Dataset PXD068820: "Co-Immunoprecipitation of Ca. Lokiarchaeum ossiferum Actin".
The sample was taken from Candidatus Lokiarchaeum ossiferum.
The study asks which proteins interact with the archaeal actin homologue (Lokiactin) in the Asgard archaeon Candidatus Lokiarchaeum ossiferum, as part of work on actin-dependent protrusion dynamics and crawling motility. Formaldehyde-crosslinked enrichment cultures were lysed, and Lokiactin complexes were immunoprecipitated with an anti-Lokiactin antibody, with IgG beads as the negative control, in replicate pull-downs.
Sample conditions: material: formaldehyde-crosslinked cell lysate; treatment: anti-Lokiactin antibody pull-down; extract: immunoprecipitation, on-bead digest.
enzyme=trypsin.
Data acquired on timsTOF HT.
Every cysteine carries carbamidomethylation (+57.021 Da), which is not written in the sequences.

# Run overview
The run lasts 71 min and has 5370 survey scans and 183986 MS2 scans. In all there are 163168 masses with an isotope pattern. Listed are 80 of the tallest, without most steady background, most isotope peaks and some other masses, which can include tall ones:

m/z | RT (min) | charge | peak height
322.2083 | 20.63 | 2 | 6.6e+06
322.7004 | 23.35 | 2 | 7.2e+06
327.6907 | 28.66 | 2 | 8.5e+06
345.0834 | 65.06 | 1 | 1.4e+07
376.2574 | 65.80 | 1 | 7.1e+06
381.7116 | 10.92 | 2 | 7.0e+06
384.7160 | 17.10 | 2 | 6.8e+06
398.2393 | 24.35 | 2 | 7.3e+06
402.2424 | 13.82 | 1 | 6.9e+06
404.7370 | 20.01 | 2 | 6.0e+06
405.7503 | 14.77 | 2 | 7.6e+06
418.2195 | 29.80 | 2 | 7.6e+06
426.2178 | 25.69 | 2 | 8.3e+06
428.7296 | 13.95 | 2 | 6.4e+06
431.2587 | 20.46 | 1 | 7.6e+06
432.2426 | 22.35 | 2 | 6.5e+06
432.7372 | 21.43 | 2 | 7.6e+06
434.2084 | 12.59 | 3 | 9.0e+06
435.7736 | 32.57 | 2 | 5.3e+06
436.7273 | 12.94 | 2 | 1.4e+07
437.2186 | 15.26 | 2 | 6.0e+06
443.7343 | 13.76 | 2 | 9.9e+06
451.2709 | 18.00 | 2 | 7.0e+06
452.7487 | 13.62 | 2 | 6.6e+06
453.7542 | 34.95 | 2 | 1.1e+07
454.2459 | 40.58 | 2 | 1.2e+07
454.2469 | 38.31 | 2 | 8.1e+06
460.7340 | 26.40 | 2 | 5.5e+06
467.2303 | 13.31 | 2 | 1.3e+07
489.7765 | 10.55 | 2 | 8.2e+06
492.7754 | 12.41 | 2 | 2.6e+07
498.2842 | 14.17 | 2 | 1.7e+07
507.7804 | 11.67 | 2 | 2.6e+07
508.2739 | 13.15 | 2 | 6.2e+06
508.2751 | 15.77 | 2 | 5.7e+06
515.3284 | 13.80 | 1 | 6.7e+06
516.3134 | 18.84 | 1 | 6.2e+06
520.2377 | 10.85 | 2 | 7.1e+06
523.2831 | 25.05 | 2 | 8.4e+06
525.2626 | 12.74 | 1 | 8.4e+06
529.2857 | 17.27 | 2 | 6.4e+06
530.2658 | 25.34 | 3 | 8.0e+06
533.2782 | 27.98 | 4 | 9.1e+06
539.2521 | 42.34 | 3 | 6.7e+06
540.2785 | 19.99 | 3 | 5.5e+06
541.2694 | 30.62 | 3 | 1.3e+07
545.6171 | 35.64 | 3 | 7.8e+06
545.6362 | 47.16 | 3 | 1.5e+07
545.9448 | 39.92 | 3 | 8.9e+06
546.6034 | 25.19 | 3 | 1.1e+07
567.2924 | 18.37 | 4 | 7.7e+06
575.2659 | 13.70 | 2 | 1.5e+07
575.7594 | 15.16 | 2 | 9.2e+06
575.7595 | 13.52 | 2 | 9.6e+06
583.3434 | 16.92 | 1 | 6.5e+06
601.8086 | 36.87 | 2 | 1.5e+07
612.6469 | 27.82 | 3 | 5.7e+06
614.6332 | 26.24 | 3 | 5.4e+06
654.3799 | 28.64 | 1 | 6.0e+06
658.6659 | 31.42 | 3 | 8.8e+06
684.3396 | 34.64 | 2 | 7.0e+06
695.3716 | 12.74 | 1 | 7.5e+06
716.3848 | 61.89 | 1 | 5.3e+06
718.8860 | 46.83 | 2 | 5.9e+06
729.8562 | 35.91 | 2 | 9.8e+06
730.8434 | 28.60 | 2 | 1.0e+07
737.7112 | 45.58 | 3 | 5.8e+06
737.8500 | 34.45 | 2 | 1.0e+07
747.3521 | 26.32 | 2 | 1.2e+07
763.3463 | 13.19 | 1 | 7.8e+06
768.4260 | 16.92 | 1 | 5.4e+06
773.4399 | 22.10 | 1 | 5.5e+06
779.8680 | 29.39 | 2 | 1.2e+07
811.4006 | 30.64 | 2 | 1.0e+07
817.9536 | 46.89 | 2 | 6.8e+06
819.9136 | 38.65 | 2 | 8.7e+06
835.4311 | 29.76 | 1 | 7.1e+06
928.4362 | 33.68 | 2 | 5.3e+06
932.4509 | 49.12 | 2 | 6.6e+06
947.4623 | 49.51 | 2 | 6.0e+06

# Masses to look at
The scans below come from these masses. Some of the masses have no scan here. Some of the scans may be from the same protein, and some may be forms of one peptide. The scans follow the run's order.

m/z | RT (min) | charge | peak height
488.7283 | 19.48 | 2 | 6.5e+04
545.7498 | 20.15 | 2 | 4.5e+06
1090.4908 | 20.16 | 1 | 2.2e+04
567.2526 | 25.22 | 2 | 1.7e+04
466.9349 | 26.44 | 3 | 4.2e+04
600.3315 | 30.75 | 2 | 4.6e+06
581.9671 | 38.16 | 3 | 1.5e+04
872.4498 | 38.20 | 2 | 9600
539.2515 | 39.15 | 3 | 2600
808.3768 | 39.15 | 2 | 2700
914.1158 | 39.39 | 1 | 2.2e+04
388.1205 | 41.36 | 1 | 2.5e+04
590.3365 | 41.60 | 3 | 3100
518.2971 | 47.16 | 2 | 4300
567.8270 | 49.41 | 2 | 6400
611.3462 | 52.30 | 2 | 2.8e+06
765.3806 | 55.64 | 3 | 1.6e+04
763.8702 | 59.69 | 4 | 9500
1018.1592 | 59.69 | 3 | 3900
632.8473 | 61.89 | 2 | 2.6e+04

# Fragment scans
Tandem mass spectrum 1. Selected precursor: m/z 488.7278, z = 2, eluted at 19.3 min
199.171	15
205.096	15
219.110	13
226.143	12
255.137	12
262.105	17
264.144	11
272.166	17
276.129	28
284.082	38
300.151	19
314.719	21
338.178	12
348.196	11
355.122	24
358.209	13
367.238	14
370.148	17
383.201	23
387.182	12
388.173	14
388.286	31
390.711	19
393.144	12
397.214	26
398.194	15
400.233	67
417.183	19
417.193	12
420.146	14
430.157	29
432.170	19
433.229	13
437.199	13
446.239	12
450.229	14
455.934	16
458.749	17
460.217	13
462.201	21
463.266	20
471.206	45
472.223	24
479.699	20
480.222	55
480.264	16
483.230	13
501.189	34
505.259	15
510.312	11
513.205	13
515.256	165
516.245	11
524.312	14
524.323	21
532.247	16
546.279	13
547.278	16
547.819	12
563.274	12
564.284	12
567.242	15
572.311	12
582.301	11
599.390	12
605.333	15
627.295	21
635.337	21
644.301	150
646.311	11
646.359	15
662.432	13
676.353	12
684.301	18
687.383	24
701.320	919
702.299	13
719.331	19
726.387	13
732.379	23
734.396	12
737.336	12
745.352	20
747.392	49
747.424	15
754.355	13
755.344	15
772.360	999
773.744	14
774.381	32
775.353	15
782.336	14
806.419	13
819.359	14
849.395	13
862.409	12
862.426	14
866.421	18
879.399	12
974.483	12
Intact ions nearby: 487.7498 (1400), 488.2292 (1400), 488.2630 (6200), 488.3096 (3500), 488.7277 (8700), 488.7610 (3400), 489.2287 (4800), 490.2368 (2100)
Explained peaks: 205.096 b2 | 219.110 internal FA | 272.166 y2 | 276.129 b3 | 383.201 y3-NH3 | 400.233 y3 | 430.157 internal GEDQ | 460.217 y8²⁺ | 462.201 b5 | 480.222 parent-NH3²⁺ | 515.256 y4 | 644.301 y5 | 684.301 y6-NH3 | 701.320 y6 | 754.355 y7-H2O | 755.344 y7-NH3 | 772.360 y7
Top hit: GFAGEDQPR, 99%

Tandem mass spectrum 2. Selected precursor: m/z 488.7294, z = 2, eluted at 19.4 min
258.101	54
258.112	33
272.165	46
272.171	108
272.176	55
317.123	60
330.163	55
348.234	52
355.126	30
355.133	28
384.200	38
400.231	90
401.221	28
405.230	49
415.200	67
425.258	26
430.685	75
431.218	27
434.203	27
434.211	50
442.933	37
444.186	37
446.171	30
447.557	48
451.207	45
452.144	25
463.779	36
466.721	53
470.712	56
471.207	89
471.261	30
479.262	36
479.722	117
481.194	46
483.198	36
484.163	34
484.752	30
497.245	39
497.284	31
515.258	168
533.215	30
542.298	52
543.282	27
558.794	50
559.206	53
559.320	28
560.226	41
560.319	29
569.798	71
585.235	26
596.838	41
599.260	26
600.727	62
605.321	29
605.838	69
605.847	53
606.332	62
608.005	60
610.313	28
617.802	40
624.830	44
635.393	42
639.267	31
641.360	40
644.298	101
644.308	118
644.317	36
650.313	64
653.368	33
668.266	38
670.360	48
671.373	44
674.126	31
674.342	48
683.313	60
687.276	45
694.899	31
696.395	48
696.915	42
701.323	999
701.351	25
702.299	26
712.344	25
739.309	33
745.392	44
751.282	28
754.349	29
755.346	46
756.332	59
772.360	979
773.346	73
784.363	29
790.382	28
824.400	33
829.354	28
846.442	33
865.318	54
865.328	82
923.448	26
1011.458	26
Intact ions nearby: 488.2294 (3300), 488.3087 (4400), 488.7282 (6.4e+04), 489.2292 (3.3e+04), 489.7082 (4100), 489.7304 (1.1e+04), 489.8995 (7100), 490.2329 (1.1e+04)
The same precursor as scan 1 and at about the same time. Recurring here: scan 1's y2, y3, y4, y5, y6 and y7.
Explained peaks: 272.171 y2 | 400.231 y3 | 444.186 b5-H2O | 479.722 parent-H2O²⁺ | 497.245 y4-H2O | 515.258 y4 | 644.298 y5 | 683.313 y6-H2O | 687.276 b7-H2O | 701.323 y6 | 754.349 y7-H2O | 772.360 y7
Top hit: GFAGEDQPR, 99%

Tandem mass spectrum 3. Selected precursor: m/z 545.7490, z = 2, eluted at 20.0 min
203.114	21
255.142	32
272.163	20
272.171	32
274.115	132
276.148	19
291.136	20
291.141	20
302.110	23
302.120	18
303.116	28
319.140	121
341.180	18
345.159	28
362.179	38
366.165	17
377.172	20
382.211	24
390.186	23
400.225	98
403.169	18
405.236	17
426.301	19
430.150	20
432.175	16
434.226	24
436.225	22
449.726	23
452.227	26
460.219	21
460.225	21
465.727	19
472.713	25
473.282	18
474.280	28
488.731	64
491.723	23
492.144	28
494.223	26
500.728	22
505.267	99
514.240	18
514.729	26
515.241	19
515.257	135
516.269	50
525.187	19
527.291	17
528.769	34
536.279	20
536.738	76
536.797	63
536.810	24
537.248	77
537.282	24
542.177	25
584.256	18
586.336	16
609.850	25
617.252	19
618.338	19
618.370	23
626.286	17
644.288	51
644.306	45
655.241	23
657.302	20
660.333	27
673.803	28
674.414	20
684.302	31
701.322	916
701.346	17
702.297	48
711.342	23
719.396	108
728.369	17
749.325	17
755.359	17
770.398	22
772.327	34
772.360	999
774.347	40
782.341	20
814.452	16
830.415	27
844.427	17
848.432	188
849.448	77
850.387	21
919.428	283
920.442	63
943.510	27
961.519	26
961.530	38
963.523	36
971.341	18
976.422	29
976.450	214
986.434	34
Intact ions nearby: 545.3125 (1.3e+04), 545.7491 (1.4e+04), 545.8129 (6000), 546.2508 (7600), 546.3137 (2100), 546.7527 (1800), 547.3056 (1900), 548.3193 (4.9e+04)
Compared with scan 2, this peptide measures about 114.04 Da heavier. Shared peaks include that scan's y2, y3, y4, y5, y6 and y7.
Explained peaks: 255.142 y2-NH3 | 272.171 y2 | 291.141 a3 | 302.110 b3-NH3 | 319.140 b3 | 400.225 y3 | 460.219 y8²⁺ | 488.731 y9²⁺ | 515.257 y4 | 536.738 parent-H2O²⁺ | 626.286 y5-H2O | 644.306 y5 | 684.302 y6-NH3 | 701.322 y6 | 772.360 y7 | 919.428 y8 | 976.450 y9
Top hit: NGFAGEDQPR, 99%
Probably co-isolated: KIETIASAEK, 2+, precursor 545.31. Ions: 434.226 y4 | 719.396 y7 | 848.432 y8 | 943.510 b9 | 961.519 y9

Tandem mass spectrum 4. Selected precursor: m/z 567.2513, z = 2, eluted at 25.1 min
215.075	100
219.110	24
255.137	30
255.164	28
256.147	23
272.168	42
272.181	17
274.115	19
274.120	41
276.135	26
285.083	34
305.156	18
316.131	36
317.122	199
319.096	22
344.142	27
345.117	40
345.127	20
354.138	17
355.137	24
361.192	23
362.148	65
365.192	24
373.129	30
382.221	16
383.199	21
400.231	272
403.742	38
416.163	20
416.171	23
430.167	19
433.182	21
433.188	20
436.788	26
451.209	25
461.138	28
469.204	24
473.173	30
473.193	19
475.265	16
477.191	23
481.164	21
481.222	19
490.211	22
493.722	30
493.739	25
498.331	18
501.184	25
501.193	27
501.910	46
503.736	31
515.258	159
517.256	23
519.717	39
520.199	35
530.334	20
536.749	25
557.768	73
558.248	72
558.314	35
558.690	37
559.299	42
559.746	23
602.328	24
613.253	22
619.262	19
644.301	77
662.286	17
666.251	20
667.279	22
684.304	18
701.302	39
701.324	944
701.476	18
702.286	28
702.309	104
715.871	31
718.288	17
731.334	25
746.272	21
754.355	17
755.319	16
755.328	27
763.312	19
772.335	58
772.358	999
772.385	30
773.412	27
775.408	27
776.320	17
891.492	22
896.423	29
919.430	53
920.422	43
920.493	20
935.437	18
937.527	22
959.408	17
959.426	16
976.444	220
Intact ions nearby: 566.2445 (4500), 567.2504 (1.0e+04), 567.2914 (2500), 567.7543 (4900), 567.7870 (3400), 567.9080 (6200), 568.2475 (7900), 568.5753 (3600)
Against scan 3, this peptide measures about 43.00 Da heavier. Recurring here: scan 3's y2, y3, y4, y5, y6, y7, y8 and y9. Moved by the same mass: scan 3's b3 to 362.148.
Explained peaks: 215.075 b2 | 272.168 y2 | 276.135 internal GFA | 345.117 b3-NH3 | 362.148 b3 | 382.221 y3-H2O | 383.199 y3-NH3 | 400.231 y3 | 416.163 b4-NH3 | 433.182 b4 | 451.209 y8-H2O²⁺ | 473.173 b5-NH3 | 490.211 b5 | 515.258 y4 | 558.248 parent-H2O²⁺ | 644.301 y5 | 684.304 y6-NH3 | 701.324 y6 | 754.355 y7-H2O | 755.328 y7-NH3 | 772.358 y7 | 919.430 y8 | 959.426 y9-NH3 | 976.444 y9
Top hit: [+43.0058]-NGFAGEDQPR, 85%; else something else, 15%

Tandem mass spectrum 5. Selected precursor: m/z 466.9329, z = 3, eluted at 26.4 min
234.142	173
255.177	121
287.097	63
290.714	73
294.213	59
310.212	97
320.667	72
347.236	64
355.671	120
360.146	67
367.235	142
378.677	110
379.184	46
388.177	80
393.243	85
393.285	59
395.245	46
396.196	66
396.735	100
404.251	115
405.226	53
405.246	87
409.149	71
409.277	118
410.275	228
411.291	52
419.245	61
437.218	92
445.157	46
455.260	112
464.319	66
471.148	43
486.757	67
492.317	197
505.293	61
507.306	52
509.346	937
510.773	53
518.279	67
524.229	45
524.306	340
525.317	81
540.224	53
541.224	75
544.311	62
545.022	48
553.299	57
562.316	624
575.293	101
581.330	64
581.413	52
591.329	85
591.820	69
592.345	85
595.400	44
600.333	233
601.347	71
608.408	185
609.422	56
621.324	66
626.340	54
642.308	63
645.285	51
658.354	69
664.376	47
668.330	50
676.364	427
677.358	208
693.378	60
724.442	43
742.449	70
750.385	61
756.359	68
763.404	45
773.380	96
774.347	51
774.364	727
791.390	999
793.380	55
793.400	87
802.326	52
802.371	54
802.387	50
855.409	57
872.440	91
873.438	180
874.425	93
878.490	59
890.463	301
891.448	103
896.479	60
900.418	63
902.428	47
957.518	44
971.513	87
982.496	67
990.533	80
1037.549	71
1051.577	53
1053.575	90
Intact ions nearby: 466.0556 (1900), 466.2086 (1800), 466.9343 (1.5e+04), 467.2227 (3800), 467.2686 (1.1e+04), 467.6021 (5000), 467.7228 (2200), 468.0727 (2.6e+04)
Explained peaks: 234.142 y2 | 255.177 b5²⁺ | 287.097 internal DNG | 310.212 internal PLV | 393.243 b4-NH3 | 396.196 y8²⁺ | 404.251 y4 | 409.277 internal PLVV | 410.275 b4 | 419.245 b8²⁺ | 437.218 y9-NH3²⁺ | 486.757 y10-NH3²⁺ | 492.317 b5-NH3 | 505.293 y5 | 509.346 b5 | 518.279 b11-NH3²⁺ | 524.306 internal PLVVD | 544.311 y6-H2O | 562.316 y6 | 591.329 y12-H2O²⁺ | 591.820 y12-NH3²⁺ | 600.333 y12²⁺ | 608.408 b6 | 658.354 y7-H2O | 664.376 y13²⁺ | 676.364 y7 | 773.380 y8-H2O | 774.364 y8-NH3 | 791.390 y8 | 872.440 y9-H2O | 873.438 y9-NH3 | 890.463 y9 | 971.513 y10-H2O
Top hit: AKPLVVDNGTGISK, 99%

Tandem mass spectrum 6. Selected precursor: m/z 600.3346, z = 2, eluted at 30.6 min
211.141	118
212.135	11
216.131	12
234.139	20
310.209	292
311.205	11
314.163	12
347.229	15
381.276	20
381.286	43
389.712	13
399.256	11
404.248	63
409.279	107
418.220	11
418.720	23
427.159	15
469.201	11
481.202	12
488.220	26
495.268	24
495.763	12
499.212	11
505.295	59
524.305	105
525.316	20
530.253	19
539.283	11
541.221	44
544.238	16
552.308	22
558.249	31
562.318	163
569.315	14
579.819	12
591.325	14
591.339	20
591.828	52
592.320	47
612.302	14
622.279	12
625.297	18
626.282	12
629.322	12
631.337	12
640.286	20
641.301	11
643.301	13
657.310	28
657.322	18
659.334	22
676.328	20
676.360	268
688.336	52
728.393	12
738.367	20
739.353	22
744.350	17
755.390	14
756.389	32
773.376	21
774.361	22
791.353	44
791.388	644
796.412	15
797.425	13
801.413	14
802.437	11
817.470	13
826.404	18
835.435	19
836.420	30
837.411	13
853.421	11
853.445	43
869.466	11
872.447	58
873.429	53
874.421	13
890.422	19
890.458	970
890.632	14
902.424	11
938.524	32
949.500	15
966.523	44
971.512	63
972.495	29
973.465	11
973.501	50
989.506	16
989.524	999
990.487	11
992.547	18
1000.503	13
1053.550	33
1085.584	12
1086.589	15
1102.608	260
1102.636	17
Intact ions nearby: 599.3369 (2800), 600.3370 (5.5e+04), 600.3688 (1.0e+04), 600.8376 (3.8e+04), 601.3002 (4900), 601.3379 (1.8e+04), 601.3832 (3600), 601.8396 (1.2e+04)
Compared with scan 5, the neutral mass is about 199.12 Da lighter. The peaks in common include scan 5's y4, y5, y6, y7, y8 and y9. Shifted by that mass: that scan's b6 to 409.279 (b4 here).
Explained peaks: 211.141 b2 | 216.131 y2-H2O | 310.209 b3 | 347.229 y3 | 381.286 a4 | 404.248 y4 | 409.279 b4 | 495.268 y10²⁺ | 505.295 y5 | 524.305 b5 | 562.318 y6 | 591.325 parent-H2O²⁺ | 591.828 parent-NH3²⁺ | 659.334 y7-NH3 | 676.360 y7 | 773.376 y8-H2O | 774.361 y8-NH3 | 791.388 y8 | 796.412 b8 | 835.435 b9-H2O | 836.420 b9-NH3 | 853.445 b9 | 872.447 y9-H2O | 873.429 y9-NH3 | 890.458 y9 | 938.524 a10 | 949.500 b10-NH3 | 966.523 b10 | 971.512 y10-H2O | 972.495 y10-NH3 | 989.524 y10 | 1053.550 b11 | 1085.584 y11-NH3 | 1086.589 y11-NH3 M+1 | 1102.608 y11
Top hit: PLVVDNGTGISK, 99%

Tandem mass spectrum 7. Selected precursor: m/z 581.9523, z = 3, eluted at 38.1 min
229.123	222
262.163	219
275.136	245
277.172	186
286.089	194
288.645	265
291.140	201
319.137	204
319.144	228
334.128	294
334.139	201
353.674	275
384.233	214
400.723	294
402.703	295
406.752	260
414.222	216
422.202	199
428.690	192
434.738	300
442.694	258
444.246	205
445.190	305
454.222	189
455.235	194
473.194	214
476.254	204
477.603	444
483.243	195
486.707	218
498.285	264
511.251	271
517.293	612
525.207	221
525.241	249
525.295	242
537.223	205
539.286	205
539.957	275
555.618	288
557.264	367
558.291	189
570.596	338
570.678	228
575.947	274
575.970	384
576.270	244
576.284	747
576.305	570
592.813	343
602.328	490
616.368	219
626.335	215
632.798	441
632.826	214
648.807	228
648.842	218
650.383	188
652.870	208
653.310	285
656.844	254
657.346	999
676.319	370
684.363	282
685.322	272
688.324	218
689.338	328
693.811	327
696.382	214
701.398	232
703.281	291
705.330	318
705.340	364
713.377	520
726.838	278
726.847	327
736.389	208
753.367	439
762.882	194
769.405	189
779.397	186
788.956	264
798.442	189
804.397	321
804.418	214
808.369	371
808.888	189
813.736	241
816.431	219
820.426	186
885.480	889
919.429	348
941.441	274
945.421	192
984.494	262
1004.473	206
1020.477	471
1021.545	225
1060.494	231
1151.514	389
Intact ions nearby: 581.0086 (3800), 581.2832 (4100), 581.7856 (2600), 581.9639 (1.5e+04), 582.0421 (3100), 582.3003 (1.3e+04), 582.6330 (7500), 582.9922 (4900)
Explained peaks: 275.136 b2-NH3 | 288.645 y4²⁺ | 402.703 y6²⁺ | 422.202 y3-NH3 | 445.190 internal TDVE | 511.251 b9-H2O²⁺ | 575.947 parent-H2O³⁺ | 576.270 y9²⁺ | 576.284 y4 | 576.305 b5-NH3 | 632.798 y10²⁺ | 653.310 b11²⁺ | 676.319 y11²⁺ | 705.330 y5 | 726.847 y12²⁺ | 804.397 y6 | 808.369 y13²⁺ | 919.429 y7 | 1020.477 y8 | 1151.514 y9
Top hit: KYTSIMTDVEHYTR, 99%

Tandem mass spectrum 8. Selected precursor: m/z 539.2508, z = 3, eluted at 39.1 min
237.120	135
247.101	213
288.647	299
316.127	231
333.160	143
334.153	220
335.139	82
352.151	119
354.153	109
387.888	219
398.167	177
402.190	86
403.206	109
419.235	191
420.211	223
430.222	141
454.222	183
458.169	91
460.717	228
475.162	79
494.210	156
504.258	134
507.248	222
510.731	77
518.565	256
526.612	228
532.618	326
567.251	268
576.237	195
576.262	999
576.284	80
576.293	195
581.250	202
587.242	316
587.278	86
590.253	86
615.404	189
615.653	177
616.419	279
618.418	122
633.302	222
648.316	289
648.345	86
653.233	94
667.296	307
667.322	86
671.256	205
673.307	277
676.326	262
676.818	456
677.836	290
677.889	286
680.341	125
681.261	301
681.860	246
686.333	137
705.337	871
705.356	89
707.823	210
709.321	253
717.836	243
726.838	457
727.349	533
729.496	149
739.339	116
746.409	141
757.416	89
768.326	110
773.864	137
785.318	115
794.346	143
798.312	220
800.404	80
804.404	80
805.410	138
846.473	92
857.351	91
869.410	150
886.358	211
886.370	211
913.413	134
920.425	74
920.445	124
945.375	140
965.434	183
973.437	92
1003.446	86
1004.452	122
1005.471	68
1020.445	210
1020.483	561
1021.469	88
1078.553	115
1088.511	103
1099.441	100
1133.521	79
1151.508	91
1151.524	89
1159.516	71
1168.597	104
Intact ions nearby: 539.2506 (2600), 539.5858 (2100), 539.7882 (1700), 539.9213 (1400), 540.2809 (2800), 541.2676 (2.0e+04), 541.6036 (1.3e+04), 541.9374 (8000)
Against scan 7, the neutral mass is about 128.10 Da lighter. The peaks in common include scan 7's y4²⁺, y5, y6, y8, y9, y9²⁺, y11²⁺ and y12²⁺.
Explained peaks: 237.120 a2 | 288.647 y4²⁺ | 352.151 b3 | 567.251 y9-H2O²⁺ | 576.262 y9²⁺ | 576.293 y4 | 667.322 y11-H2O²⁺ | 676.326 y11²⁺ | 705.337 y5 | 717.836 y12-H2O²⁺ | 726.838 y12²⁺ | 794.346 b7-H2O | 804.404 y6 | 1003.446 y8-NH3 | 1020.483 y8 | 1133.521 y9-H2O | 1151.508 y9 | 1159.516 b10-H2O
Top hit: YTSIMTDVEHYTR, 99%

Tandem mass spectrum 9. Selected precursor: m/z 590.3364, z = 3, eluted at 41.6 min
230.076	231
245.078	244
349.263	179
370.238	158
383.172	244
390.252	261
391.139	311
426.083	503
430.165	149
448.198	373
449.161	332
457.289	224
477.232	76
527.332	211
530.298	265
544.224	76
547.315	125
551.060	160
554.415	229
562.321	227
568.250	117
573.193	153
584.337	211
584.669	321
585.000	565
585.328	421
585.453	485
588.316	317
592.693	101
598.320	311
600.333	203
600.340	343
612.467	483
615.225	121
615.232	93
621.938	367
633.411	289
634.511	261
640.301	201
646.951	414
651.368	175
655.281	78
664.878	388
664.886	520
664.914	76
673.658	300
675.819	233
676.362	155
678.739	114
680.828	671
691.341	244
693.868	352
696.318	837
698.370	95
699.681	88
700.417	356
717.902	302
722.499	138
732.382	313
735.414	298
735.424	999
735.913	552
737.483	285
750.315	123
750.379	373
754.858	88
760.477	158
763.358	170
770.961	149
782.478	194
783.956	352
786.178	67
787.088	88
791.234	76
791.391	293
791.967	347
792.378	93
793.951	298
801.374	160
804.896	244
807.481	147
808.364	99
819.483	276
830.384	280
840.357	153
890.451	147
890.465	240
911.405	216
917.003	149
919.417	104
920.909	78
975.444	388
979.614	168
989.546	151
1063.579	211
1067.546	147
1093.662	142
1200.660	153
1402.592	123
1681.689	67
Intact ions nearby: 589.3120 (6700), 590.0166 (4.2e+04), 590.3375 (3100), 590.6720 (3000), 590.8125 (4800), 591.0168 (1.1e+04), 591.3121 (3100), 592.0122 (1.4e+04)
Against scan 5, this peptide measures about 370.21 Da heavier. The peaks in common include that scan's y6, y7, y8, y9 and y12²⁺.
Explained peaks: 547.315 b10²⁺ | 562.321 y6 | 584.337 parent-H2O³⁺ | 584.669 parent-NH3³⁺ | 585.000 parent-NH3³⁺ M+1 | 600.333 y12²⁺ | 676.362 y7 | 735.424 y15²⁺ | 791.391 y8 | 791.967 y16²⁺ | 890.451 y9 | 1093.662 b10
Top hit: WLAAKPLVVDNGTGISK, 75%; else something else, 25%

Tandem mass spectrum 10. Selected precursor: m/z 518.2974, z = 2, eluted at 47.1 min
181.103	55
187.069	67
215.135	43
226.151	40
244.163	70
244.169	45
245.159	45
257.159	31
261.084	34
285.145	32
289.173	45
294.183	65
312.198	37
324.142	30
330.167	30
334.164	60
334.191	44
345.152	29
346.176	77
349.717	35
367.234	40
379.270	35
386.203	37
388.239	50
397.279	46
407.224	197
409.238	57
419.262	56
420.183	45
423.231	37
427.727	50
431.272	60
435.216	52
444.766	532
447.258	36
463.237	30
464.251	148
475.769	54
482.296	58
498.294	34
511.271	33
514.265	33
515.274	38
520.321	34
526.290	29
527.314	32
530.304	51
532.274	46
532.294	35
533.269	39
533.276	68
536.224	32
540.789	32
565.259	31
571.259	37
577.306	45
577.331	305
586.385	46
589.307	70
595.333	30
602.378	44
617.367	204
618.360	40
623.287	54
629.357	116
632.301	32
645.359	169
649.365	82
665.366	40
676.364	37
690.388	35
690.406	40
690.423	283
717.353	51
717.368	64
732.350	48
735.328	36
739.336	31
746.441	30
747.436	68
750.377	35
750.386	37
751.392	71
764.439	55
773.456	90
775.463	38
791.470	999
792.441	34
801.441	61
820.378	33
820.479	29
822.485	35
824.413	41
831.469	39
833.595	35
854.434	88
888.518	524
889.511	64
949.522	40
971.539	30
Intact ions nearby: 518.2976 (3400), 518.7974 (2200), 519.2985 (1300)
Explained peaks: 244.163 y2 | 289.173 y5²⁺ | 346.176 b3 | 407.224 y3 | 444.766 y8²⁺ | 447.258 internal LIGY | 464.251 y4 | 482.296 internal PTLIG | 577.331 y5 | 629.357 b6 | 645.359 internal PTLIGY | 690.423 y6 | 764.439 a7 | 773.456 y7-H2O | 791.470 y7 | 792.441 b7 | 888.518 y8
Top hit: FPTLIGYPK, 99%

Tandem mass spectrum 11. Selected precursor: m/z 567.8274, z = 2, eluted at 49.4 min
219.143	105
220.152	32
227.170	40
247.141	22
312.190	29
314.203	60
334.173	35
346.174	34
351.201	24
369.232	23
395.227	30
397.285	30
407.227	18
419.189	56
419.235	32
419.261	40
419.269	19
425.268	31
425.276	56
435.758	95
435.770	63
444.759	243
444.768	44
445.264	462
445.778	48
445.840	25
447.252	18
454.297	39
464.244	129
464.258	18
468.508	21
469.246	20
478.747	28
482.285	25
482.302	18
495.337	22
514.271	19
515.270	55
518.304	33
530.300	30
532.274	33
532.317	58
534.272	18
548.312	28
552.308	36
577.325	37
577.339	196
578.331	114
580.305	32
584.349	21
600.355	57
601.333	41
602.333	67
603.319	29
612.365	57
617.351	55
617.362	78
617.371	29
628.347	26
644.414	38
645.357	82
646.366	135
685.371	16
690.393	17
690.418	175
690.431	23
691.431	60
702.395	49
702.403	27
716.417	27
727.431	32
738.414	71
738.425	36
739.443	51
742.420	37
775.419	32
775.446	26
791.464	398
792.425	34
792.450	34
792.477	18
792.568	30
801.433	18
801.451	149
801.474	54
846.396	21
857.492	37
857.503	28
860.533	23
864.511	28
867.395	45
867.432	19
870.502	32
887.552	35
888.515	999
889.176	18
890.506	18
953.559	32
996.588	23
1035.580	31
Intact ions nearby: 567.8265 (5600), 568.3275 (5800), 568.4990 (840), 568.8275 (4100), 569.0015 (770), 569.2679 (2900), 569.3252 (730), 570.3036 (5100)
Compared with scan 10, the neutral mass is about 99.06 Da heavier. Shared peaks include that scan's y3, y4, y5, y6, y7, y8 and y8²⁺.
Explained peaks: 247.141 b2 | 312.190 internal PTL | 334.173 internal IGY | 346.174 internal FPT | 407.227 y3 | 425.276 internal PTLI | 435.758 y8-H2O²⁺ | 444.759 y8²⁺ | 464.244 y4 | 518.304 y9²⁺ | 577.339 y5 | 645.357 internal PTLIGY | 690.418 y6 | 791.464 y7 | 870.502 y8-H2O | 888.515 y8 | 1035.580 y9
Top hit: VFPTLIGYPK, 99%

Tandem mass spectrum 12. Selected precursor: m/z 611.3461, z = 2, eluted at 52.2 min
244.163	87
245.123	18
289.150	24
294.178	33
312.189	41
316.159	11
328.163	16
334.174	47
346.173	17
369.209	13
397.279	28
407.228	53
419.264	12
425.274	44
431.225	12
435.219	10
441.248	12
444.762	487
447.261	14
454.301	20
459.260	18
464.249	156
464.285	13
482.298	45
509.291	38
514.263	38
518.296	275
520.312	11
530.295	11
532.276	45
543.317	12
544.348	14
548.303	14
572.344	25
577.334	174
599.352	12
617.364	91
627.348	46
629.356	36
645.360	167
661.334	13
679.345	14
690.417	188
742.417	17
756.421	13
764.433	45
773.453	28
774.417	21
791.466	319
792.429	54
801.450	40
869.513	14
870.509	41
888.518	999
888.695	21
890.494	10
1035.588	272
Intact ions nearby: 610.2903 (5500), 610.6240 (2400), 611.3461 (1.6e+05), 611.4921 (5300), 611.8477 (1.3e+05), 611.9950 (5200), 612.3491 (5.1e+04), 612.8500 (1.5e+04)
Against scan 11, this peptide measures about 87.04 Da heavier. Recurring here: scan 11's y4, y5, y6, y7, y8, y8²⁺, y9 and y9²⁺. Moved by the same mass: that scan's b2 to 334.174 (b3 here).
Explained peaks: 244.163 y2 | 312.189 internal PTL | 328.163 internal FPT-H2O | 334.174 b3 | 346.173 internal FPT | 407.228 y3 | 425.274 internal PTLI | 431.225 b4 | 444.762 y8²⁺ | 447.261 internal LIGY | 459.260 internal FPTL | 464.249 y4 | 482.298 internal PTLIG | 509.291 y9-H2O²⁺ | 514.263 b5-H2O | 518.296 y9²⁺ | 532.276 b5 | 577.334 y5 | 617.364 a6 | 627.348 b6-H2O | 645.360 b6 | 690.417 y6 | 773.453 y7-H2O | 791.466 y7 | 870.509 y8-H2O | 888.518 y8 | 1035.588 y9
Top hit: SVFPTLIGYPK, 99%

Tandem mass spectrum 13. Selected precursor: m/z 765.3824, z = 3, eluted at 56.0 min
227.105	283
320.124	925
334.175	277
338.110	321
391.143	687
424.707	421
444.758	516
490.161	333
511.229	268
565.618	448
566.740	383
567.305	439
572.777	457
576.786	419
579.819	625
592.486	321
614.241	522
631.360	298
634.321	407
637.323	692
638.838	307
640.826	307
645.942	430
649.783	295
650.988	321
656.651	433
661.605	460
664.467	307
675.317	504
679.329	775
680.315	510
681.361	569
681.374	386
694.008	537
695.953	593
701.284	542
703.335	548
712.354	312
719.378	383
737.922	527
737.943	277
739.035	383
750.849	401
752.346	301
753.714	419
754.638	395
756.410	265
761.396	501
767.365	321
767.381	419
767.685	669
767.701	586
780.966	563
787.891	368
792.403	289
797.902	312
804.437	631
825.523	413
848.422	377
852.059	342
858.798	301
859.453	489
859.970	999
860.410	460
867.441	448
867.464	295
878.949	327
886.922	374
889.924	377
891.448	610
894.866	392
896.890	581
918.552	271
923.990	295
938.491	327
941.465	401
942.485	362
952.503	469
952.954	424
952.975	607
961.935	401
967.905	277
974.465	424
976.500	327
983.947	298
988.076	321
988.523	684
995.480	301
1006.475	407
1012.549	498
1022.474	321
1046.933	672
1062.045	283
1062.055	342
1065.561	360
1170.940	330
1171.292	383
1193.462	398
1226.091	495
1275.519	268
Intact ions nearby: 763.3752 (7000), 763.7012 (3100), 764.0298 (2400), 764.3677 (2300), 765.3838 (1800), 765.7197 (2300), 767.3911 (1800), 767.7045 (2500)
Explained peaks: 320.124 b3 | 444.758 y8²⁺ | 737.922 y13²⁺ | 752.346 b14²⁺ | 859.453 y15²⁺ | 923.990 y16²⁺ | 952.503 y17²⁺
Top hit: N[+0.9840]GFAGEDQPRSVFPTLIGYPK, 60%; else something else, 40%

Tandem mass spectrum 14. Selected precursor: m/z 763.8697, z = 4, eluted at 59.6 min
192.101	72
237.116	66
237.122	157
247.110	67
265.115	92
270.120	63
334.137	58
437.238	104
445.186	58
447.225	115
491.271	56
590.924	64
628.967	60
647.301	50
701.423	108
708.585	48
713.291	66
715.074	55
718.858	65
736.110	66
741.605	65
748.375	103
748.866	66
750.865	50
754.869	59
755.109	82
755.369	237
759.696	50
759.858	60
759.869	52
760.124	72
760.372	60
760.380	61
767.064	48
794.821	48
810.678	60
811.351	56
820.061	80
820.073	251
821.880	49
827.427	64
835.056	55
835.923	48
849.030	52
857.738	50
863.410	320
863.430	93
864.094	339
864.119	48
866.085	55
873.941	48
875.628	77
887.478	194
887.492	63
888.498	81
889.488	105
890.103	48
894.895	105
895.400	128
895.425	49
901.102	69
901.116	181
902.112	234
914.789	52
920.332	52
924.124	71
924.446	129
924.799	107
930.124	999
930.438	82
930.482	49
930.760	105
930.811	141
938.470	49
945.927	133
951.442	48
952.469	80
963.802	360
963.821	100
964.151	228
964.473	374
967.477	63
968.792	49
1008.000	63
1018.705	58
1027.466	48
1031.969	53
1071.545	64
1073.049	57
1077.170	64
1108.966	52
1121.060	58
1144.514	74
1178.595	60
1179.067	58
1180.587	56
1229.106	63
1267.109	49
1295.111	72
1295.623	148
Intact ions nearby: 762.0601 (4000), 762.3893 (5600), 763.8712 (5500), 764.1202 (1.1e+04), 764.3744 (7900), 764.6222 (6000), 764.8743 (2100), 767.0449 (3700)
Explained peaks: 237.122 a2 | 247.110 b2-H2O | 265.115 b2 | 334.137 b3-H2O | 447.225 b4-H2O | 701.423 y6 | 863.410 y21³⁺ | 887.478 y8 | 901.116 y22³⁺ | 930.124 y23³⁺ | 938.470 y15²⁺ | 963.802 y24³⁺ | 1071.545 y17²⁺ | 1121.060 y18²⁺ | 1178.595 y19²⁺ | 1229.106 y20²⁺
Top hit: YTSIMTDVEHYTREYYIGEEALQLK, 90%

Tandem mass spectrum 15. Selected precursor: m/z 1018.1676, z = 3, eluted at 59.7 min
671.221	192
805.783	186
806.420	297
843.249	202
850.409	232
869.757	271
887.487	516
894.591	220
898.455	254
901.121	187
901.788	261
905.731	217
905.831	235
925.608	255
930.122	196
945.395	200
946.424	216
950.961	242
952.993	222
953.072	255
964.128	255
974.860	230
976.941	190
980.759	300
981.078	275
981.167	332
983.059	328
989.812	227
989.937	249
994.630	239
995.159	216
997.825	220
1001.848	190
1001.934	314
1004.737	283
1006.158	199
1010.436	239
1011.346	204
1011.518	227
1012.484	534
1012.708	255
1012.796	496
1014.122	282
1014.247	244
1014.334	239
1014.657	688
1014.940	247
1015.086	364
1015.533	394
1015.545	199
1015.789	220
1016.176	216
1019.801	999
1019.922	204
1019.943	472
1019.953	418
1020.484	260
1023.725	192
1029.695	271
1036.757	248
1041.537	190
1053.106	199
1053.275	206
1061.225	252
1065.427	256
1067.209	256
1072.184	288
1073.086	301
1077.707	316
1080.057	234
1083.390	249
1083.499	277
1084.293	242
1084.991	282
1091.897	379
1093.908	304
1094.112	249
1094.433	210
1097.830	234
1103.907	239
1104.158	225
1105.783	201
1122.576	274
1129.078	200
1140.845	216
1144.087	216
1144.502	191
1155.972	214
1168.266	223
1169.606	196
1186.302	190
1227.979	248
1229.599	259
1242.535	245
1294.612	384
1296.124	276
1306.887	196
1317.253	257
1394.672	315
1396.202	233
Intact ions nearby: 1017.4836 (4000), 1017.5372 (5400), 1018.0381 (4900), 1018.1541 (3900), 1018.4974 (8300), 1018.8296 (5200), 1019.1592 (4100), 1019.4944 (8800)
Explained peaks: 806.420 y13²⁺ | 887.487 y8 | 930.122 y23³⁺ | 1012.484 parent-NH3³⁺ | 1083.499 b17²⁺ | 1294.612 y21²⁺ | 1394.672 y23²⁺
Top hit: YTSIMTDVEHYTREYYIGEEALQLK, 60%; else something else, 40%

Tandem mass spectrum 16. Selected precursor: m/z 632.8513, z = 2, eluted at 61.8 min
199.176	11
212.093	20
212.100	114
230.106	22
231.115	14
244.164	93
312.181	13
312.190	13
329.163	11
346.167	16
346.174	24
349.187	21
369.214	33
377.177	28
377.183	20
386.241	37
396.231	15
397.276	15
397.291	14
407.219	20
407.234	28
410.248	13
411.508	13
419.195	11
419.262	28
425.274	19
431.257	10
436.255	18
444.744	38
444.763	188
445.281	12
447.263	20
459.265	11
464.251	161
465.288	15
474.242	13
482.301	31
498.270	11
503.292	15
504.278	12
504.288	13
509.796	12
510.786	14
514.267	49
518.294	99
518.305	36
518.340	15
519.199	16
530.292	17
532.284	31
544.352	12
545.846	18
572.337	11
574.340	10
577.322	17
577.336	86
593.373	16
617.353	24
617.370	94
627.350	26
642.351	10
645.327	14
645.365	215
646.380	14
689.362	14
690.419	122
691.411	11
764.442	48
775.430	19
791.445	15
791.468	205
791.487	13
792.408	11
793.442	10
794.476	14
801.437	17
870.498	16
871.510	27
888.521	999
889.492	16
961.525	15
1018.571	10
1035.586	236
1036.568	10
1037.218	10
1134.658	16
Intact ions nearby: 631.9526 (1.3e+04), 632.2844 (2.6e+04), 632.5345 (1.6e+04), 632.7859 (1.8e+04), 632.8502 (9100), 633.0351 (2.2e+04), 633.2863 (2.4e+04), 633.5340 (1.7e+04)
Compared with scan 12, the neutral mass is about 43.01 Da heavier. Shared peaks include scan 12's y4, y5, y6, y7, y8, y8²⁺, y9 and y9²⁺. Shifted by that mass: scan 12's b3 to 377.183, b4 to 474.242.
Explained peaks: 212.100 b2-H2O | 244.164 y2 | 312.190 internal PTL | 346.174 internal FPT | 349.187 a3 | 377.183 b3 | 396.231 y7²⁺ | 407.234 y3 | 425.274 internal PTLI | 436.255 y8-NH3²⁺ | 444.763 y8²⁺ | 447.263 internal LIGY | 464.251 y4 | 474.242 b4 | 482.301 internal PTLIG | 518.294 y9²⁺ | 577.336 y5 | 645.365 internal PTLIGY | 690.419 y6 | 791.468 y7 | 870.498 y8-H2O | 888.521 y8 | 1018.571 y9-NH3 | 1035.586 y9 | 1134.658 y10
Top hit: [+43.0058]-SVFPTLIGYPK, 85%; else something else, 15%

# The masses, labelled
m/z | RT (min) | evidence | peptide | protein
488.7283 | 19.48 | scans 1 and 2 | GFAGEDQPR | Actin, cytoplasmic 2 (A0ABY6HUK8)
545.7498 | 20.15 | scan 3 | NGFAGEDQPR | Actin, cytoplasmic 2 (A0ABY6HUK8)
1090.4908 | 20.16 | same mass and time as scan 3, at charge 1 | NGFAGEDQPR | Actin, cytoplasmic 2 (A0ABY6HUK8)
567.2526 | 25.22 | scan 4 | [+43.0058]-NGFAGEDQPR | Actin, cytoplasmic 2 (A0ABY6HUK8)
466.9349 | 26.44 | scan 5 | AKPLVVDNGTGISK | Actin, cytoplasmic 2 (A0ABY6HUK8)
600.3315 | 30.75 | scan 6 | PLVVDNGTGISK | Actin, cytoplasmic 2 (A0ABY6HUK8)
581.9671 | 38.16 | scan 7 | KYTSIMTDVEHYTR | Actin, cytoplasmic 2 (A0ABY6HUK8)
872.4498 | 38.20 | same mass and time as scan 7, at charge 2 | KYTSIMTDVEHYTR | Actin, cytoplasmic 2 (A0ABY6HUK8)
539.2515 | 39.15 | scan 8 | YTSIMTDVEHYTR | Actin, cytoplasmic 2 (A0ABY6HUK8)
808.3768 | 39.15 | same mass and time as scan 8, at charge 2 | YTSIMTDVEHYTR | Actin, cytoplasmic 2 (A0ABY6HUK8)
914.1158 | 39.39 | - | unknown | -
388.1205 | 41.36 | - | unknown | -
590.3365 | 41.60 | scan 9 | WLAAKPLVVDNGTGISK (uncertain) | Actin, cytoplasmic 2 (A0ABY6HUK8), if the peptide is right
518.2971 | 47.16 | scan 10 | FPTLIGYPK | Actin, cytoplasmic 2 (A0ABY6HUK8)
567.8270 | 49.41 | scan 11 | VFPTLIGYPK | Actin, cytoplasmic 2 (A0ABY6HUK8)
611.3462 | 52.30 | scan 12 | SVFPTLIGYPK | Actin, cytoplasmic 2 (A0ABY6HUK8)
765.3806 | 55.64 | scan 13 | N[+0.9840]GFAGEDQPRSVFPTLIGYPK (uncertain) | Actin, cytoplasmic 2 (A0ABY6HUK8), if the peptide is right
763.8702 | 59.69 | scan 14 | YTSIMTDVEHYTREYYIGEEALQLK | Actin, cytoplasmic 2 (A0ABY6HUK8)
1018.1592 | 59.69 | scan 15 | YTSIMTDVEHYTREYYIGEEALQLK (uncertain) | Actin, cytoplasmic 2 (A0ABY6HUK8), if the peptide is right
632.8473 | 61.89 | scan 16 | [+43.0058]-SVFPTLIGYPK | Actin, cytoplasmic 2 (A0ABY6HUK8)

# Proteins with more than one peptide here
- Scans 1, 2, 3, 4, 5, 6, 7, 8, 10, 11, 12, 14 and 16: 10 peptides of Actin, cytoplasmic 2 (NEF87_003313, A0ABY6HUK8). These scans cover residues 6-65 of its 377 residues. Scans 9, 13 and 15 may belong here too.